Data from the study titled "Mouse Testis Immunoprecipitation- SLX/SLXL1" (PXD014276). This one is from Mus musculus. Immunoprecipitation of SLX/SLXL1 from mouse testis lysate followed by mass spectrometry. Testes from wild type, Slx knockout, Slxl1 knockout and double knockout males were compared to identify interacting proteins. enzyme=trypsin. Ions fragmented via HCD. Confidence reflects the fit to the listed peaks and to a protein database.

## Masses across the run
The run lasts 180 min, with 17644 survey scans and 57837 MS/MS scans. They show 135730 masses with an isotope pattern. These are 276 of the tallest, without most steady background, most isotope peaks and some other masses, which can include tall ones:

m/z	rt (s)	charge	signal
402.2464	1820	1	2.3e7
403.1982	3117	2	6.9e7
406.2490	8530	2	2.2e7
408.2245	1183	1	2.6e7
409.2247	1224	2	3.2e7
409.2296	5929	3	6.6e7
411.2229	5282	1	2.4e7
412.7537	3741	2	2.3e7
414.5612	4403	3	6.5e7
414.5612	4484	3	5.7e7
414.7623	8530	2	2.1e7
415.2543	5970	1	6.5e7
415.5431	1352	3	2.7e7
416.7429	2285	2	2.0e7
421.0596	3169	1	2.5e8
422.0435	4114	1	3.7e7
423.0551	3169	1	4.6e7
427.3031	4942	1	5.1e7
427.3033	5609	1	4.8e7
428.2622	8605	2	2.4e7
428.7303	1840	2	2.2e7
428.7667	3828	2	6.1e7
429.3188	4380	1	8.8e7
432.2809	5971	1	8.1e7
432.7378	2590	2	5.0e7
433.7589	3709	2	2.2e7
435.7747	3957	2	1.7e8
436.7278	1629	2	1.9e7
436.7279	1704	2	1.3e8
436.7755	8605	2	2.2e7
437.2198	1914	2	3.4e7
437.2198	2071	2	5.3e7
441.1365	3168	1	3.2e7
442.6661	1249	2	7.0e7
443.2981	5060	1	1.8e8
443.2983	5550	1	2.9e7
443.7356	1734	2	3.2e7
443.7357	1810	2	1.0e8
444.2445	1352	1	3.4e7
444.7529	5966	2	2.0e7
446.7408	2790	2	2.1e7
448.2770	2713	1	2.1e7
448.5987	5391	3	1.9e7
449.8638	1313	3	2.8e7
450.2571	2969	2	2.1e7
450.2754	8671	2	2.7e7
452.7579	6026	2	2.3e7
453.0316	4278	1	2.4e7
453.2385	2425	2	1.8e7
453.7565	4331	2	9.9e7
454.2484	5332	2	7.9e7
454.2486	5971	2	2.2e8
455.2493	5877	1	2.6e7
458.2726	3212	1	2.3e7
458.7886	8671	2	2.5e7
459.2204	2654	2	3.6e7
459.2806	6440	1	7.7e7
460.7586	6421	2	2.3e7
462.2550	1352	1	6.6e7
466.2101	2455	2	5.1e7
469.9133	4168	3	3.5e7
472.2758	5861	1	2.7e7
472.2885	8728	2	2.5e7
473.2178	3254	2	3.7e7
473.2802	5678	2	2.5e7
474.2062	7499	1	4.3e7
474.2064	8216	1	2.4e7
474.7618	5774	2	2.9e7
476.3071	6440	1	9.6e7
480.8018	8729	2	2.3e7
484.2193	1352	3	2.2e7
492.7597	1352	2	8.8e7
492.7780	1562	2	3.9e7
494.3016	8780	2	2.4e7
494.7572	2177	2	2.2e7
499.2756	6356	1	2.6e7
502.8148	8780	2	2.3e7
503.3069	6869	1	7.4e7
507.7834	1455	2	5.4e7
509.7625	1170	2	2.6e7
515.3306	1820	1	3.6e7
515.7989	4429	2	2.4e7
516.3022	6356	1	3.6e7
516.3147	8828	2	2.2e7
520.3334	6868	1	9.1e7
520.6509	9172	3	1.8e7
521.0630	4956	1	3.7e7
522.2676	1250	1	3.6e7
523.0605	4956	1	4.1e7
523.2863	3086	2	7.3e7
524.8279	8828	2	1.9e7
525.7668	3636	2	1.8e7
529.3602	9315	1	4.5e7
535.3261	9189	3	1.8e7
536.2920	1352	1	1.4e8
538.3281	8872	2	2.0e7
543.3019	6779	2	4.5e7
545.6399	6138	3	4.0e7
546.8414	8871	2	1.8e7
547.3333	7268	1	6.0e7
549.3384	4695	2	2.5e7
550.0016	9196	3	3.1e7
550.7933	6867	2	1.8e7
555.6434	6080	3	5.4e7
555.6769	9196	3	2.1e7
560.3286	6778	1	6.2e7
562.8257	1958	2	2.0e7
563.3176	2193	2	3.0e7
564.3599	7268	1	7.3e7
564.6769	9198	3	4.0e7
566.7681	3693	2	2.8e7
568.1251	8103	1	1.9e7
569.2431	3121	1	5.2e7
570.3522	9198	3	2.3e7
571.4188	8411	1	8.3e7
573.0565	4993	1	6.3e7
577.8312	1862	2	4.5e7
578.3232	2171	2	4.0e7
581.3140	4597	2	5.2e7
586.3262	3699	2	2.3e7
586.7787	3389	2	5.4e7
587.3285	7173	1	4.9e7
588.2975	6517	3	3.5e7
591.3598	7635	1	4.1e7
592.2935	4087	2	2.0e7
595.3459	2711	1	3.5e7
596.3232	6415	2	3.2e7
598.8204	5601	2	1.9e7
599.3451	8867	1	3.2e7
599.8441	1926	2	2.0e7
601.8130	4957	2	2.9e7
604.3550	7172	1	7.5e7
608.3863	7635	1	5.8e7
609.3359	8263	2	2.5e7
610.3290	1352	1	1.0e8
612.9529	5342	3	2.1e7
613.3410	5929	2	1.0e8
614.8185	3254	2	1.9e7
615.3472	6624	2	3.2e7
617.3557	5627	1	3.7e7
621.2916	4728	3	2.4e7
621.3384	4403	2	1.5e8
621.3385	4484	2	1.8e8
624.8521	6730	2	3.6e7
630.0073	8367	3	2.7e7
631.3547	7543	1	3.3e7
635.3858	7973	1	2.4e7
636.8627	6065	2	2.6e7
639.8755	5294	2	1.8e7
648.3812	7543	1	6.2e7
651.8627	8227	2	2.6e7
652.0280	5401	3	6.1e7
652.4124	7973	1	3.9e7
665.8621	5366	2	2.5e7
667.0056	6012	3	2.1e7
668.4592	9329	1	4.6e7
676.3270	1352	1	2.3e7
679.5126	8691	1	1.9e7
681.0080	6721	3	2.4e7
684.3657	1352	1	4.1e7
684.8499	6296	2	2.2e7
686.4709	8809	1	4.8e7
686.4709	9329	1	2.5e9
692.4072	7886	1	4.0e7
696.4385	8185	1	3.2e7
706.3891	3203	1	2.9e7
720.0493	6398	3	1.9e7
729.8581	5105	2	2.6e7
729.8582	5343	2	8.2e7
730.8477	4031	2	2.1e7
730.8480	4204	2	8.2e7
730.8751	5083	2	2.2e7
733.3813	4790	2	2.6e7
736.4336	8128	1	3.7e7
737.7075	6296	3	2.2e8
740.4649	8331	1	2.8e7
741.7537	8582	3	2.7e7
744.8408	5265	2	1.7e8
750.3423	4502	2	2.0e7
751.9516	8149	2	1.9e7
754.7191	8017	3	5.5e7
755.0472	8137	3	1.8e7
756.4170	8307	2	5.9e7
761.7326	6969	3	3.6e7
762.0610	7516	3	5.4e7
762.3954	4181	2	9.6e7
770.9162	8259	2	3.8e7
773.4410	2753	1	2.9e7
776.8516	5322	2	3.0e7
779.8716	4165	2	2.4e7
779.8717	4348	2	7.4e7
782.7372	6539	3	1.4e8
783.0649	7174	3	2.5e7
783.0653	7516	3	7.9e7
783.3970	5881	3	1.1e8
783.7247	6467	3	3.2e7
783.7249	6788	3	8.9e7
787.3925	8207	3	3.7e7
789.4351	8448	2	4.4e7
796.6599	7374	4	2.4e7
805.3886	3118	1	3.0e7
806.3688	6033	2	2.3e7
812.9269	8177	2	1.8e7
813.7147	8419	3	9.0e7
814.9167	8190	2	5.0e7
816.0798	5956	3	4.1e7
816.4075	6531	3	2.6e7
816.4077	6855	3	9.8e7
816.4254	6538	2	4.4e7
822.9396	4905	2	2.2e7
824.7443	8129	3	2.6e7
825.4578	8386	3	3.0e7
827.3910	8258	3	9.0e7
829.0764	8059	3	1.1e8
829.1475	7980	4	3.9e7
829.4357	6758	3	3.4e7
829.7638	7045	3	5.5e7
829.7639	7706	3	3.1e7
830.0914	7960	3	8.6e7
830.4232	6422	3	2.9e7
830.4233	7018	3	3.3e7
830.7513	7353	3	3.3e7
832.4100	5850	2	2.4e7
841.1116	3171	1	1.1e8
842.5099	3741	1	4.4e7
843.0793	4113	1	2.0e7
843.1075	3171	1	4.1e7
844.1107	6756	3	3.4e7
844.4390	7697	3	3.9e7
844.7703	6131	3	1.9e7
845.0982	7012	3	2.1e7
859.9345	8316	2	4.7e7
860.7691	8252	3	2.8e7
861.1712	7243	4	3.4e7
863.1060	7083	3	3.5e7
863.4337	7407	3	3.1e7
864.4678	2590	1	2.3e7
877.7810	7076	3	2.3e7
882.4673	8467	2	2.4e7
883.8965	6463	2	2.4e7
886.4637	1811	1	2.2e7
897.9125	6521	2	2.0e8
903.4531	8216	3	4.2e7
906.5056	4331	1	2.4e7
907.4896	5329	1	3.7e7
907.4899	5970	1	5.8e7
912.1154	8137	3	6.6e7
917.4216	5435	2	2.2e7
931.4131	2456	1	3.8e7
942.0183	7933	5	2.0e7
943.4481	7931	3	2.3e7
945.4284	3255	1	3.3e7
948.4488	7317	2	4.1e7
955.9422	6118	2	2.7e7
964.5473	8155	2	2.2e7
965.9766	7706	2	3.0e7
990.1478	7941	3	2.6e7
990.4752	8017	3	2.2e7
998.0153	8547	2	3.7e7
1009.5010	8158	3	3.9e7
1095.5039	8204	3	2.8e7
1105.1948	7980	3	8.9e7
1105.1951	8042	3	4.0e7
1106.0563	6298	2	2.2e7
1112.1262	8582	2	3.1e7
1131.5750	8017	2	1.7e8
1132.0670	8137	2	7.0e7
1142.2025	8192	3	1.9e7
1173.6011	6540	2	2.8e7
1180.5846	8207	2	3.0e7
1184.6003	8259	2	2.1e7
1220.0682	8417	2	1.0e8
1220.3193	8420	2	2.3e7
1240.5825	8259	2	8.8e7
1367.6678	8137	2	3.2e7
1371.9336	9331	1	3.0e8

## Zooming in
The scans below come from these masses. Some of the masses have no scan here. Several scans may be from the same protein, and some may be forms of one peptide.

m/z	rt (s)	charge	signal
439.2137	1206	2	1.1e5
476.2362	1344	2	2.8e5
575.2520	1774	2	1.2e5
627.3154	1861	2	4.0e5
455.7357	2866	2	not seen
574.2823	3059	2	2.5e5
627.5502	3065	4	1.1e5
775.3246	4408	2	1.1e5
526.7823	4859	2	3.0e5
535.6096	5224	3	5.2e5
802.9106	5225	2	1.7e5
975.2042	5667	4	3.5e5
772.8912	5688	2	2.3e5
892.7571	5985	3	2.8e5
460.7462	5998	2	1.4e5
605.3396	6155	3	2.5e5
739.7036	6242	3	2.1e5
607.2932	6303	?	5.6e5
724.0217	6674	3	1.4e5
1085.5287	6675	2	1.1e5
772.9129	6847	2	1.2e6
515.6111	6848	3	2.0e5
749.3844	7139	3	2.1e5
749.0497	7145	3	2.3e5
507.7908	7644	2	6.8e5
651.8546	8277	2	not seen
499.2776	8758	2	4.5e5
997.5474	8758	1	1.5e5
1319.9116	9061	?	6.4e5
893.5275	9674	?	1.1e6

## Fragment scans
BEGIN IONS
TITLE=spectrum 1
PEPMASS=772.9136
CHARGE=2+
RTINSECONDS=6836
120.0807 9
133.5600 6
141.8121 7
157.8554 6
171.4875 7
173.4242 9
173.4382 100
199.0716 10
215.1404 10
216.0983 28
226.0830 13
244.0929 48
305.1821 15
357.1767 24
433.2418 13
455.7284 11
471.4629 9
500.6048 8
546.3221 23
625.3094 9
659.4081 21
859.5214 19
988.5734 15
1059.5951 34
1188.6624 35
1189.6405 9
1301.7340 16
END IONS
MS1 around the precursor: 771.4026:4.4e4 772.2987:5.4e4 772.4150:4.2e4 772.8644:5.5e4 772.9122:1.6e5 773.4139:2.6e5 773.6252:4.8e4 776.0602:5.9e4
Assignment: NELEAESLLLQSAK [confident]
Source protein: RIKEN cDNA 1700010I14 gene (1700010I14Rik, A0A3B2W887)
Labelled peaks: 216.0983 a2, 226.0830 b2-H2O, 244.0929 b2, 305.1821 y3, 357.1767 b3, 433.2418 y4, 546.3221 y5, 659.4081 y6, 859.5214 y8, 988.5734 y9, 1059.5951 y10, 1188.6624 y11, 1301.7340 y12

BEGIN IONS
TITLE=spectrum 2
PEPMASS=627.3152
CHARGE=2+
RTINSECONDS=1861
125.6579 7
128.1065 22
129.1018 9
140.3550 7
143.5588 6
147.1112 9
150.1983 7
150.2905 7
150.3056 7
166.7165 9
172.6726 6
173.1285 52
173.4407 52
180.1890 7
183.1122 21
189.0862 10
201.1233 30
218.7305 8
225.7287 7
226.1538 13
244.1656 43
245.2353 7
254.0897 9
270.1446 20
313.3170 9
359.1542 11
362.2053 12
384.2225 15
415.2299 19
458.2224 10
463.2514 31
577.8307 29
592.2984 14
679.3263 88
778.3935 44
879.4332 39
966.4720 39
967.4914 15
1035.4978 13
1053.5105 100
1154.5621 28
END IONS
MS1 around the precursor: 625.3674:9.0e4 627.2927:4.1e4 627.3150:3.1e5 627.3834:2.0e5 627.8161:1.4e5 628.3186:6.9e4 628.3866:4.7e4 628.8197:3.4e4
Assignment: VTSSTVSETSQK [confident]
Source protein: Centriolar and ciliogenesis-associated protein HYLS1 (Hyls1, Q9CXX0)
Labelled peaks: 129.1018 y1-H2O, 147.1112 y1, 173.1285 a2, 183.1122 b2-H2O, 189.0862 internal TS, 201.1233 b2, 270.1446 b3-H2O, 362.2053 y3, 458.2224 b5-H2O, 463.2514 y4, 592.2984 y5, 679.3263 y6, 778.3935 y7, 879.4332 y8, 966.4720 y9, 1035.4978 y10-H2O, 1053.5105 y10, 1154.5621 y11

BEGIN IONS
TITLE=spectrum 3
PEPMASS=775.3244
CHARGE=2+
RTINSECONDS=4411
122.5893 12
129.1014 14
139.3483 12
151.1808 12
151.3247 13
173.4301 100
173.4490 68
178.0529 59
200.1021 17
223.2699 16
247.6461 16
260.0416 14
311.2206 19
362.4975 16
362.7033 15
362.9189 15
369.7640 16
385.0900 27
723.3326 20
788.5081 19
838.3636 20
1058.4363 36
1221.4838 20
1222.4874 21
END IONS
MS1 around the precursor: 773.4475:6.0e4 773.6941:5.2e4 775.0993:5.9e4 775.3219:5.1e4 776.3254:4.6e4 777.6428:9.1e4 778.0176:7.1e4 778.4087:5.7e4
Assignment: AQEYGYDQSMMAR [fairly confident]
Source protein: Probable helicase senataxin (Setx, A2AKX3)
Labelled peaks: 200.1021 b2, 723.3326 y6, 838.3636 y7, 1058.4363 y9, 1221.4838 y10, 1222.4874 y10 iso1

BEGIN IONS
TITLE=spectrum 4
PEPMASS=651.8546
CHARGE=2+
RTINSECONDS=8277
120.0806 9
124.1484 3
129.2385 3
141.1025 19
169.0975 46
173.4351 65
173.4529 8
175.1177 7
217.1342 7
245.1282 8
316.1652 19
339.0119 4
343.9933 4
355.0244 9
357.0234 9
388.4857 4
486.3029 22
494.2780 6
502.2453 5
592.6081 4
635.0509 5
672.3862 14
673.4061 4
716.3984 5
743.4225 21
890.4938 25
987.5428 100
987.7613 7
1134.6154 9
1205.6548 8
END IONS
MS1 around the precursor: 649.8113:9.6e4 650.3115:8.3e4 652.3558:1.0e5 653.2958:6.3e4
Assignment: PAFPFAWPLTR [confident]
Source protein: Extended synaptotagmin-3 (Esyt3, Q5DTI8)
Labelled peaks: 120.0806 imm F, 141.1025 a2, 169.0975 b2, 175.1177 y1, 217.1342 internal FP-CO, 245.1282 internal FP, 316.1652 b3, 486.3029 y4, 494.2780 y8 2+, 502.2453 internal PFAW, 672.3862 y5, 743.4225 y6, 890.4938 y7, 987.5428 y8, 1134.6154 y9, 1205.6548 y10

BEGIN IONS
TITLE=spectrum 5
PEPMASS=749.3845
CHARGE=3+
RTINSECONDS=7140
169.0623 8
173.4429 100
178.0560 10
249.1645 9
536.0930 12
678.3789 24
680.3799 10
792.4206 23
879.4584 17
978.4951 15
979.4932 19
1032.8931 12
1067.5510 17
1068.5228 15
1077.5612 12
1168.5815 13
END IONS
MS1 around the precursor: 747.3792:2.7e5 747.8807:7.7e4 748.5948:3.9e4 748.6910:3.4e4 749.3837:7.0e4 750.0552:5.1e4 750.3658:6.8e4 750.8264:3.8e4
Assignment: APPLNEGLADVTSTSNPASYIK as its M+1 isotope [fairly confident]
Source protein: Extended synaptotagmin-3 (Esyt3, Q5DTI8)
Labelled peaks: 678.3789 y6, 792.4206 b8, 879.4584 y8, 978.4951 b10, 979.4932 b10 iso1, 1067.5510 y10, 1077.5612 b11, 1168.5815 y11

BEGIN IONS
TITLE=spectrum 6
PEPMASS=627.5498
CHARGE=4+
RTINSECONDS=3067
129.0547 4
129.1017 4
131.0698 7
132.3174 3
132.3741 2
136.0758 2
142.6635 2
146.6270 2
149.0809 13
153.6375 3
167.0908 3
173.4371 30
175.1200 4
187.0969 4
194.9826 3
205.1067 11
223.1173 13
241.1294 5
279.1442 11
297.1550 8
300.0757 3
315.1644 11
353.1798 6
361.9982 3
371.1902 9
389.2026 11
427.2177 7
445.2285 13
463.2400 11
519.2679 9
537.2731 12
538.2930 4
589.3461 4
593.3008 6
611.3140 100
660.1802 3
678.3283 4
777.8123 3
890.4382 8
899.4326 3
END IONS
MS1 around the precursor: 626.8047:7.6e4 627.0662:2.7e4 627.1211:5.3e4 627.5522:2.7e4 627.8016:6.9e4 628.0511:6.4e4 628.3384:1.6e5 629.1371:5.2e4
Assignment: no confident match

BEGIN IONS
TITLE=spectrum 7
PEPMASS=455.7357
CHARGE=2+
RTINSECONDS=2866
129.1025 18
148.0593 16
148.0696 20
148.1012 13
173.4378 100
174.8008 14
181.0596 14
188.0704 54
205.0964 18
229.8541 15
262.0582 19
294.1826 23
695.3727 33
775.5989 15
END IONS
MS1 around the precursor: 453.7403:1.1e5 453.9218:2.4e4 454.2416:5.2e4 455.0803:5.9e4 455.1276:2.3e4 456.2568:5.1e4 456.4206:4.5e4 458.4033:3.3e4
Assignment: SQNSSLFK [fairly confident]
Source protein: Probable helicase senataxin (Setx, A2AKX3)
Labelled peaks: 129.1025 y1-H2O, 294.1826 y2, 695.3727 y6

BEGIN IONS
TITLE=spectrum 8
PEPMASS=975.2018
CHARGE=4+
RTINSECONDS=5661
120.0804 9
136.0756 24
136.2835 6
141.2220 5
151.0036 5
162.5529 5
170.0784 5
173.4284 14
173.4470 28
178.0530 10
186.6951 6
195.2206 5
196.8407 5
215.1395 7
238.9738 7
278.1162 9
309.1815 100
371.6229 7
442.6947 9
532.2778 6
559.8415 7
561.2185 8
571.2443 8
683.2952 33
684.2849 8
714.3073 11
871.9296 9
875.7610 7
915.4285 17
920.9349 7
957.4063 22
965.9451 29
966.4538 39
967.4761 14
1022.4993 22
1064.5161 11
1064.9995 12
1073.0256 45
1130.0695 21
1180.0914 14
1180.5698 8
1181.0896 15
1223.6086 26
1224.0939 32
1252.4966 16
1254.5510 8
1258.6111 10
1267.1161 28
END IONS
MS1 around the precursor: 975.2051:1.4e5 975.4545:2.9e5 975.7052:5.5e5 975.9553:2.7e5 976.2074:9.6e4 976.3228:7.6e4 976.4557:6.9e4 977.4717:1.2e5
Assignment: unassigned

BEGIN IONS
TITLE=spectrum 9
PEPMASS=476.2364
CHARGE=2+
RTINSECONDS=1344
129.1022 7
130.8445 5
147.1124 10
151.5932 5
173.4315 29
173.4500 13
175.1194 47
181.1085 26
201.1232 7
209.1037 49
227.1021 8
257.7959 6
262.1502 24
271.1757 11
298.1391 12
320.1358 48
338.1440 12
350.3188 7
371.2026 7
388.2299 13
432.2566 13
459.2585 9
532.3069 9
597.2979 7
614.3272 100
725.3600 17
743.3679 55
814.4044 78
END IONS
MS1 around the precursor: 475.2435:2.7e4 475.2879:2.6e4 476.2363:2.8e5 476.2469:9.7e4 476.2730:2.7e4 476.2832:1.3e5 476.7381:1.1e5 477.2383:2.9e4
Assignment: HAEPEAAAR [confident]
Source protein: MCG54832 (4930527J03Rik, A0ABJ3HKR3)
Labelled peaks: 175.1194 y1, 181.1085 a2, 209.1037 b2, 227.1021 internal EP, 298.1391 internal AEP, 320.1358 b3-H2O, 338.1440 b3, 371.2026 y4-NH3, 388.2299 y4, 597.2979 y6-NH3, 614.3272 y6, 725.3600 y7-H2O, 743.3679 y7, 814.4044 y8

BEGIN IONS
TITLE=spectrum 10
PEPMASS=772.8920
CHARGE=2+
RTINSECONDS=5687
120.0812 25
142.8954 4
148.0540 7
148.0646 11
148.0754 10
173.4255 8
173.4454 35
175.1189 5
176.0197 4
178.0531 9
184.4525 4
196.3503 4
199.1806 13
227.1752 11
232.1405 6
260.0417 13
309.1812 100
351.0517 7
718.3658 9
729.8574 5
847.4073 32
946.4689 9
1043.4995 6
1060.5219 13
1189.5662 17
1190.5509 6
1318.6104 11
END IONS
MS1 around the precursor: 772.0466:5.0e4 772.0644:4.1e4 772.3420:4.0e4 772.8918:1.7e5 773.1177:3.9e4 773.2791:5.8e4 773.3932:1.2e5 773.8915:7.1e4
Assignment: LLEENVEQNMIGR [confident]
Source protein: Probable helicase senataxin (Setx, A2AKX3)
Labelled peaks: 175.1189 y1, 199.1806 a2, 227.1752 b2, 232.1405 y2, 718.3658 y6, 847.4073 y7, 946.4689 y8, 1043.4995 y9-NH3, 1060.5219 y9, 1189.5662 y10, 1318.6104 y11

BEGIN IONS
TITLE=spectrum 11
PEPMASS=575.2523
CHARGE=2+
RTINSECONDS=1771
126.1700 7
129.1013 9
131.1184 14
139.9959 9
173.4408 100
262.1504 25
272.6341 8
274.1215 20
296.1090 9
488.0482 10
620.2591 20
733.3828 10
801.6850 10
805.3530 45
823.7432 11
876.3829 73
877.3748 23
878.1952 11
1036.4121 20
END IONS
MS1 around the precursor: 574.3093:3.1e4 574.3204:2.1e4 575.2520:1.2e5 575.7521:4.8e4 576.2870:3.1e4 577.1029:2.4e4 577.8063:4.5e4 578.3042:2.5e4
Assignment: IC[Carbamidomethyl]AGQGEGDSR [confident]
Source protein: Centriolar and ciliogenesis-associated protein HYLS1 (Hyls1, Q9CXX0)
Labelled peaks: 262.1504 y2, 274.1215 b2, 620.2591 y6, 805.3530 y8, 876.3829 y9, 1036.4121 y10

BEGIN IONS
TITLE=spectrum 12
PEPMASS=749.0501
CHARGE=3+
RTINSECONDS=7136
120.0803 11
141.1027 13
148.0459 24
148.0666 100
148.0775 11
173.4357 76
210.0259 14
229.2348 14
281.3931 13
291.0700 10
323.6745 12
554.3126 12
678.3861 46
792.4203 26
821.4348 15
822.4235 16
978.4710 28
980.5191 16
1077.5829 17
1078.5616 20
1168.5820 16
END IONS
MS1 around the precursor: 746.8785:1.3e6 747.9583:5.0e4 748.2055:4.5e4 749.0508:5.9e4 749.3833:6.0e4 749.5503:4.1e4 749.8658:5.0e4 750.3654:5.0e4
Assignment: APPLNEGLADVTSTSNPASYIK [tentative]
Source protein: Extended synaptotagmin-3 (Esyt3, Q5DTI8), if the peptide is right
Labelled peaks: 141.1027 a2, 678.3861 y6, 792.4203 b8, 978.4710 b10, 980.5191 y9, 1078.5616 y21-H2O 2+, 1168.5820 y11

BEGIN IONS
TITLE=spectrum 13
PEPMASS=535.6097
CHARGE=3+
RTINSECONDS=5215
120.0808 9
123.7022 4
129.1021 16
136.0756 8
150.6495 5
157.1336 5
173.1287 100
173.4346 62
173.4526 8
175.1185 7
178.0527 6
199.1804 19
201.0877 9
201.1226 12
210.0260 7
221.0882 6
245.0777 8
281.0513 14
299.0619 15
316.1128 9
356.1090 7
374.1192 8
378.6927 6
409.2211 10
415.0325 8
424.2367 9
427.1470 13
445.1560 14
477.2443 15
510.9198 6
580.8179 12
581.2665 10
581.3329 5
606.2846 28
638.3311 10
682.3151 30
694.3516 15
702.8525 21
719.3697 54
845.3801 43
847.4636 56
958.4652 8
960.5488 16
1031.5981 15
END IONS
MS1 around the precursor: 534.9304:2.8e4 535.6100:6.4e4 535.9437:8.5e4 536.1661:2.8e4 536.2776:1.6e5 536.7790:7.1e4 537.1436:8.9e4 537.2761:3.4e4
Assignment: SIEDEAIKLETSNR [confident]
Source protein: RIKEN cDNA 1700010I14 gene (1700010I14Rik, A0A3B2W887)
Labelled peaks: 173.1287 a2, 175.1185 y1, 201.0877 internal EA, 201.1226 b2, 245.0777 internal ED, 316.1128 internal DEA, 356.1090 internal EDE-H2O, 374.1192 internal EDE, 424.2367 y7 2+, 445.1560 internal EDEA, 477.2443 y4, 580.8179 y10 2+, 606.2846 y5, 638.3311 y11 2+, 702.8525 y12 2+, 719.3697 y6, 847.4636 y7, 960.5488 y8

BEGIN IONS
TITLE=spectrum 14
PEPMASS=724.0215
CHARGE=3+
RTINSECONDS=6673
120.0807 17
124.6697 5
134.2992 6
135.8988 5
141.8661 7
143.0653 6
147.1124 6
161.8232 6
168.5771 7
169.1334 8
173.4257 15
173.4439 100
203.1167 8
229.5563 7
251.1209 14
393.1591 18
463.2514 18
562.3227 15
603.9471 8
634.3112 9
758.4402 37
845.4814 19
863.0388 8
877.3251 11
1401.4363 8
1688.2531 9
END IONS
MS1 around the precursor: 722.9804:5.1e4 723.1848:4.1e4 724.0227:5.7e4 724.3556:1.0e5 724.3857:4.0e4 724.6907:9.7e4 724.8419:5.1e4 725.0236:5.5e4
Assignment: FMNLQFQEGTESPVVTSQK [fairly confident]
Source protein: Centriolar and ciliogenesis-associated protein HYLS1 (Hyls1, Q9CXX0)
Labelled peaks: 120.0807 imm F, 147.1124 y1, 251.1209 a2, 393.1591 b3, 463.2514 y4, 562.3227 y5, 634.3112 b5, 758.4402 y7, 845.4814 y8

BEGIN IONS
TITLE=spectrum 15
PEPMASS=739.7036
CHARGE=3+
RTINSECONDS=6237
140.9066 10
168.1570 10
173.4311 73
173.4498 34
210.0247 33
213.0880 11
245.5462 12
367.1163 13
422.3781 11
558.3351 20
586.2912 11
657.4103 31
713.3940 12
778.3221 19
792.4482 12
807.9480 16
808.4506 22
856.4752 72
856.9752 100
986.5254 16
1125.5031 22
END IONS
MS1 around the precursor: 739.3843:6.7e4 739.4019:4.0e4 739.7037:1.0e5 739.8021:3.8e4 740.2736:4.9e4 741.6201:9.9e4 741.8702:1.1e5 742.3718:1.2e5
Assignment: EEMDPPVYEQDLIVASRPK as its M+1 isotope [tentative]
Source protein: Centriolar and ciliogenesis-associated protein HYLS1 (Hyls1, Q9CXX0), if the peptide is right
Labelled peaks: 558.3351 y5, 586.2912 internal PPVYE, 657.4103 y6, 807.9480 y14 2+, 808.4506 y14 2+ iso1, 856.4752 y15 2+, 856.9752 y15 2+ iso1

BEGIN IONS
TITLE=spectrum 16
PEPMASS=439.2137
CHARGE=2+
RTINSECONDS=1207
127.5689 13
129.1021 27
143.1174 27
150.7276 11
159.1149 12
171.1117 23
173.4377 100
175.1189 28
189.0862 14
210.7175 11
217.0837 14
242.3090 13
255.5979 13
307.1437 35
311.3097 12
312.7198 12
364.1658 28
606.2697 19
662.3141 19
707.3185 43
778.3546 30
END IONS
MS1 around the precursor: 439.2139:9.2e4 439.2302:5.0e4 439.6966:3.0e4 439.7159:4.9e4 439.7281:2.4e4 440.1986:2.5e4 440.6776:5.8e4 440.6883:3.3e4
Assignment: VATNQGC[Carbamidomethyl]K [confident]
Source protein: Extended synaptotagmin-3 (Esyt3, Q5DTI8)
Labelled peaks: 129.1021 y1-H2O, 143.1174 a2, 171.1117 b2, 307.1437 y2, 364.1658 y3, 606.2697 y5, 707.3185 y6, 778.3546 y7

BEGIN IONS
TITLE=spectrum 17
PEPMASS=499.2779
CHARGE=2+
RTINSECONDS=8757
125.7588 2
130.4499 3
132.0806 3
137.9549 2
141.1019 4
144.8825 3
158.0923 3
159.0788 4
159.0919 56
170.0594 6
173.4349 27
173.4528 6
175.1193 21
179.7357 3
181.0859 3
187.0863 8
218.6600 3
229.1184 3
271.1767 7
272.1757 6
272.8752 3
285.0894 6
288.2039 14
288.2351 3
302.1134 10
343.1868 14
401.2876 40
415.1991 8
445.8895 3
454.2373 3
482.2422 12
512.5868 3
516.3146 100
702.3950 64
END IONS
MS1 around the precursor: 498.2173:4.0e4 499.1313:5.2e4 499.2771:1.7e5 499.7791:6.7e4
Assignment: [Gln->pyro-Glu]-QALWDLIR [confident]
Source protein: RIKEN cDNA 1700010I14 gene (1700010I14Rik, A0A3B2W887)
Labelled peaks: 158.0923 y1-NH3, 159.0919 imm W, 175.1193 y1, 229.1184 internal DL, 271.1767 y2-NH3, 288.2039 y2, 302.1134 internal WD, 343.1868 y5-NH3 2+, 401.2876 y3, 415.1991 internal LWD, 482.2422 b4, 516.3146 y4, 702.3950 y5

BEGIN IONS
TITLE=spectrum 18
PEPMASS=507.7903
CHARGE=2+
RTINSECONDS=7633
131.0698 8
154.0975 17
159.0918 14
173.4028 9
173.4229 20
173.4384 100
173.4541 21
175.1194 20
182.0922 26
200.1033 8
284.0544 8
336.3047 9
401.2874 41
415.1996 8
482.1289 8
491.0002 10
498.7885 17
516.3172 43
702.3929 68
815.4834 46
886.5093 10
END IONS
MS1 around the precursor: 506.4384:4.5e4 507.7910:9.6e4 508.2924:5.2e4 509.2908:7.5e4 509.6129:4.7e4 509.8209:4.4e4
Against scan 17, this peptide measures about 17.02 Da heavier. The peaks in common include that scan's y1, y3, y4 and y5.
Assignment: QALWDLIR [confident]
Source protein: RIKEN cDNA 1700010I14 gene (1700010I14Rik, A0A3B2W887)
Labelled peaks: 159.0918 imm W, 175.1194 y1, 182.0922 b2-H2O, 200.1033 b2, 401.2874 y3, 415.1996 internal LWD, 498.7885 p-H2O 2+, 516.3172 y4, 702.3929 y5, 815.4834 y6, 886.5093 y7

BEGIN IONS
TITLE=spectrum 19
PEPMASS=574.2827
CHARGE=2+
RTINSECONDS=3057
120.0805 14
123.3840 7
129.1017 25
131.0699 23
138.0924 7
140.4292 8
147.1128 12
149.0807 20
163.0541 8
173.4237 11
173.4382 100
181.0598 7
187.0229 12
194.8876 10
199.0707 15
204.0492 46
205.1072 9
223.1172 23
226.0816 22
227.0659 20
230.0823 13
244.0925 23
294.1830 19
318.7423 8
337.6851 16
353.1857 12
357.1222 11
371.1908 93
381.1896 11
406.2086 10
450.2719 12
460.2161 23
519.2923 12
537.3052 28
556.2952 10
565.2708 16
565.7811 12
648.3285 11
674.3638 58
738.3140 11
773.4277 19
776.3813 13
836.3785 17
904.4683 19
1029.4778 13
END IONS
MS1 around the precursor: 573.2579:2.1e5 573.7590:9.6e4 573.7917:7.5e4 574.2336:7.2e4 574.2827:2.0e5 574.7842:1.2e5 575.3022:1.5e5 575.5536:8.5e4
Assignment: ENMVHSGVFK [confident]
Source protein: RIKEN cDNA 1700010I14 gene (1700010I14Rik, A0A3B2W887)
Labelled peaks: 120.0805 imm F, 129.1017 y1-H2O, 147.1128 y1, 226.0816 b2-H2O, 227.0659 b2-NH3, 244.0925 b2, 294.1830 y2, 337.6851 y6 2+, 357.1222 b3-H2O, 381.1896 internal VHSG, 450.2719 y4, 519.2923 y5-H2O, 537.3052 y5, 565.2708 p-H2O 2+, 674.3638 y6, 773.4277 y7, 836.3785 b8-H2O, 904.4683 y8

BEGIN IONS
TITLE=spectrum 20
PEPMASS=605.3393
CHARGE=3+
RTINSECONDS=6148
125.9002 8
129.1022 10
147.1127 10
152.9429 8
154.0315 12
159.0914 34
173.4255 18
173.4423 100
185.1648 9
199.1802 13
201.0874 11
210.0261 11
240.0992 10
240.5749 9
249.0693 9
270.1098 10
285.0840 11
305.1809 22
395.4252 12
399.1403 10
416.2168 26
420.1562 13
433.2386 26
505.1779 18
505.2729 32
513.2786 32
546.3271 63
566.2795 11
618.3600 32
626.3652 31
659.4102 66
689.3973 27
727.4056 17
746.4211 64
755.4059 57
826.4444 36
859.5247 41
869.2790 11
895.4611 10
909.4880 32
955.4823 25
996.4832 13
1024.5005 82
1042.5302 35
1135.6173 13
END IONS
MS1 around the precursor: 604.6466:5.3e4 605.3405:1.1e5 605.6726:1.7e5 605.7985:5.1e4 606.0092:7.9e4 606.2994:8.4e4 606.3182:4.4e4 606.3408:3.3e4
Relative to scan 1, the neutral mass is about 269.18 Da heavier. Shared peaks include scan 1's y3, y4, y5, y6 and y8. Moved by the same mass: that scan's b2 to 513.2786 (b4 here), b3 to 626.3652 (b5 here).
Assignment: LRNELEAESLLLQSAK [confident]
Source protein: RIKEN cDNA 1700010I14 gene (1700010I14Rik, A0A3B2W887)
Labelled peaks: 129.1022 y1-H2O, 147.1127 y1, 201.0874 internal EA, 305.1809 y3, 416.2168 y4-NH3, 433.2386 y4, 513.2786 b4, 546.3271 y5, 626.3652 b5, 659.4102 y6, 727.4056 a6, 746.4211 b13-H2O 2+, 755.4059 b6, 826.4444 b7, 859.5247 y8, 955.4823 b8, 1024.5005 b9-H2O, 1042.5302 b9

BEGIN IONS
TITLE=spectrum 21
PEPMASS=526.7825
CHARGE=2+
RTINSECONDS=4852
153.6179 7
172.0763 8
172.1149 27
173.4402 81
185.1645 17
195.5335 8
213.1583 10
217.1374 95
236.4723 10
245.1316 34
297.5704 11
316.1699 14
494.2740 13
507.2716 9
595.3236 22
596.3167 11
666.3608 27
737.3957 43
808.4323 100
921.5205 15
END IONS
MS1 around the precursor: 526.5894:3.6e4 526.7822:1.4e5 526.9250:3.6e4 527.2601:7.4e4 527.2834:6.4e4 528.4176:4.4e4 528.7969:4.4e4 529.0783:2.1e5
Assignment: MLAAATAFTR [confident]
Source protein: Centriolar and ciliogenesis-associated protein HYLS1 (Hyls1, Q9CXX0)
Labelled peaks: 217.1374 a2, 245.1316 b2, 316.1699 b3, 494.2740 y4, 595.3236 y5, 666.3608 y6, 737.3957 y7, 808.4323 y8, 921.5205 y9

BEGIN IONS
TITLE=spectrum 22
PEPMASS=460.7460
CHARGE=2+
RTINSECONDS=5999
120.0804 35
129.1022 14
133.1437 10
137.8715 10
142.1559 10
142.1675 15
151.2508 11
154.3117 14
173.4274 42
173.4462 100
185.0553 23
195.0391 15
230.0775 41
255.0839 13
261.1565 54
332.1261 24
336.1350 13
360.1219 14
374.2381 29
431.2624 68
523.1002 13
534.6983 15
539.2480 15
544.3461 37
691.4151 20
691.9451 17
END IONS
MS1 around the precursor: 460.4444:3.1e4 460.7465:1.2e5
Assignment: DNFLGLGGK [confident]
Source protein: Extended synaptotagmin-3 (Esyt3, Q5DTI8)
Labelled peaks: 120.0804 imm F, 129.1022 y1-H2O, 230.0775 b2, 261.1565 y3, 360.1219 b3-NH3, 374.2381 y4, 431.2624 y5, 544.3461 y6, 691.4151 y7

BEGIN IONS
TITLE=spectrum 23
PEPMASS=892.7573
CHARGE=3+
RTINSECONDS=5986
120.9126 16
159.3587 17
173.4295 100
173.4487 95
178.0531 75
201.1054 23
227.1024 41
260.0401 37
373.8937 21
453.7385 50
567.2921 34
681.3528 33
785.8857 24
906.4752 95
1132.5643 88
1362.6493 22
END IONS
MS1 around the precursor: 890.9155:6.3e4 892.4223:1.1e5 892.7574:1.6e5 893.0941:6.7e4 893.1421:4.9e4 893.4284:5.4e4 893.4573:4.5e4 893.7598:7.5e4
Assignment: SIDNISAATTDPEPMPEPQGPGPEPK as its M+1 isotope [tentative]
Source protein: Extended synaptotagmin-3 (Esyt3, Q5DTI8), if the peptide is right
Labelled peaks: 453.7385 y9 2+, 681.3528 y7, 906.4752 y9, 1132.5643 y11

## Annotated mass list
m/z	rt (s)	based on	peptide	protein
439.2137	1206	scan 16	VATNQGC[Carbamidomethyl]K	Esyt3
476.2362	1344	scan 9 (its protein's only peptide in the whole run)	HAEPEAAAR	MCG54832 (A0ABJ3HKR3) (rests on one peptide)
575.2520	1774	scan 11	IC[Carbamidomethyl]AGQGEGDSR	Hyls1
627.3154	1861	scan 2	VTSSTVSETSQK	Hyls1
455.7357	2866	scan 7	SQNSSLFK	Setx
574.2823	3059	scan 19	ENMVHSGVFK	RIKEN cDNA 1700010I14 gene (A0A3B2W887)
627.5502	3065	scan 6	unlabelled	-
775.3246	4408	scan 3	AQEYGYDQSMMAR	Setx
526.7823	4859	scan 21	MLAAATAFTR	Hyls1
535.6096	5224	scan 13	SIEDEAIKLETSNR	RIKEN cDNA 1700010I14 gene (A0A3B2W887)
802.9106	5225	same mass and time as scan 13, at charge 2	SIEDEAIKLETSNR	RIKEN cDNA 1700010I14 gene (A0A3B2W887)
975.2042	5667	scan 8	unlabelled	-
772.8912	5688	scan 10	LLEENVEQNMIGR	Setx
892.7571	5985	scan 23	SIDNISAATTDPEPMPEPQGPGPEPK as its M+1 isotope (uncertain)	Esyt3, if the peptide is right
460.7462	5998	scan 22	DNFLGLGGK	Esyt3
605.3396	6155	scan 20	LRNELEAESLLLQSAK	RIKEN cDNA 1700010I14 gene (A0A3B2W887)
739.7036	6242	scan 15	EEMDPPVYEQDLIVASRPK as its M+1 isotope (uncertain)	Hyls1, if the peptide is right
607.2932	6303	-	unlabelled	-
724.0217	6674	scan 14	FMNLQFQEGTESPVVTSQK	Hyls1
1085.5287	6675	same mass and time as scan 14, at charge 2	FMNLQFQEGTESPVVTSQK	Hyls1
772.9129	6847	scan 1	NELEAESLLLQSAK	RIKEN cDNA 1700010I14 gene (A0A3B2W887)
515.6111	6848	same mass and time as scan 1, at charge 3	NELEAESLLLQSAK	RIKEN cDNA 1700010I14 gene (A0A3B2W887)
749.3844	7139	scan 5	APPLNEGLADVTSTSNPASYIK as its M+1 isotope	Esyt3
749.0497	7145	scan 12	APPLNEGLADVTSTSNPASYIK (uncertain)	Esyt3, if the peptide is right
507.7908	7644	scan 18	QALWDLIR	RIKEN cDNA 1700010I14 gene (A0A3B2W887)
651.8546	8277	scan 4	PAFPFAWPLTR	Esyt3
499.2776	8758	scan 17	[Gln->pyro-Glu]-QALWDLIR	RIKEN cDNA 1700010I14 gene (A0A3B2W887)
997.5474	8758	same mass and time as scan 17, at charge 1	[Gln->pyro-Glu]-QALWDLIR	RIKEN cDNA 1700010I14 gene (A0A3B2W887)
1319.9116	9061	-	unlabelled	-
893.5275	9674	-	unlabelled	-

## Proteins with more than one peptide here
- Scans 1, 13, 17, 18, 19 and 20: 5 peptides of RIKEN cDNA 1700010I14 gene (1700010I14Rik, A0A3B2W887). These scans cover residues 367-382, 425-434, 442-455 and 483-490 of its 512 residues.
- Scans 2, 11, 14 and 21: 4 peptides of Centriolar and ciliogenesis-associated protein HYLS1 (Hyls1, Q9CXX0). These scans cover residues 34-54, 91-102 and 149-167 of its 307 residues. Scan 15 may belong here too.
- Scans 3, 7 and 10: 3 peptides of Probable helicase senataxin (Setx, A2AKX3). These scans cover residues 852-859, 2196-2208 and 2212-2224 of its 2646 residues.
- Scans 4, 5, 16 and 22: 4 peptides of Extended synaptotagmin-3 (Esyt3, Q5DTI8). These scans cover residues 326-334, 613-642 and 715-725 of its 891 residues. Scans 12 and 23 may belong here too.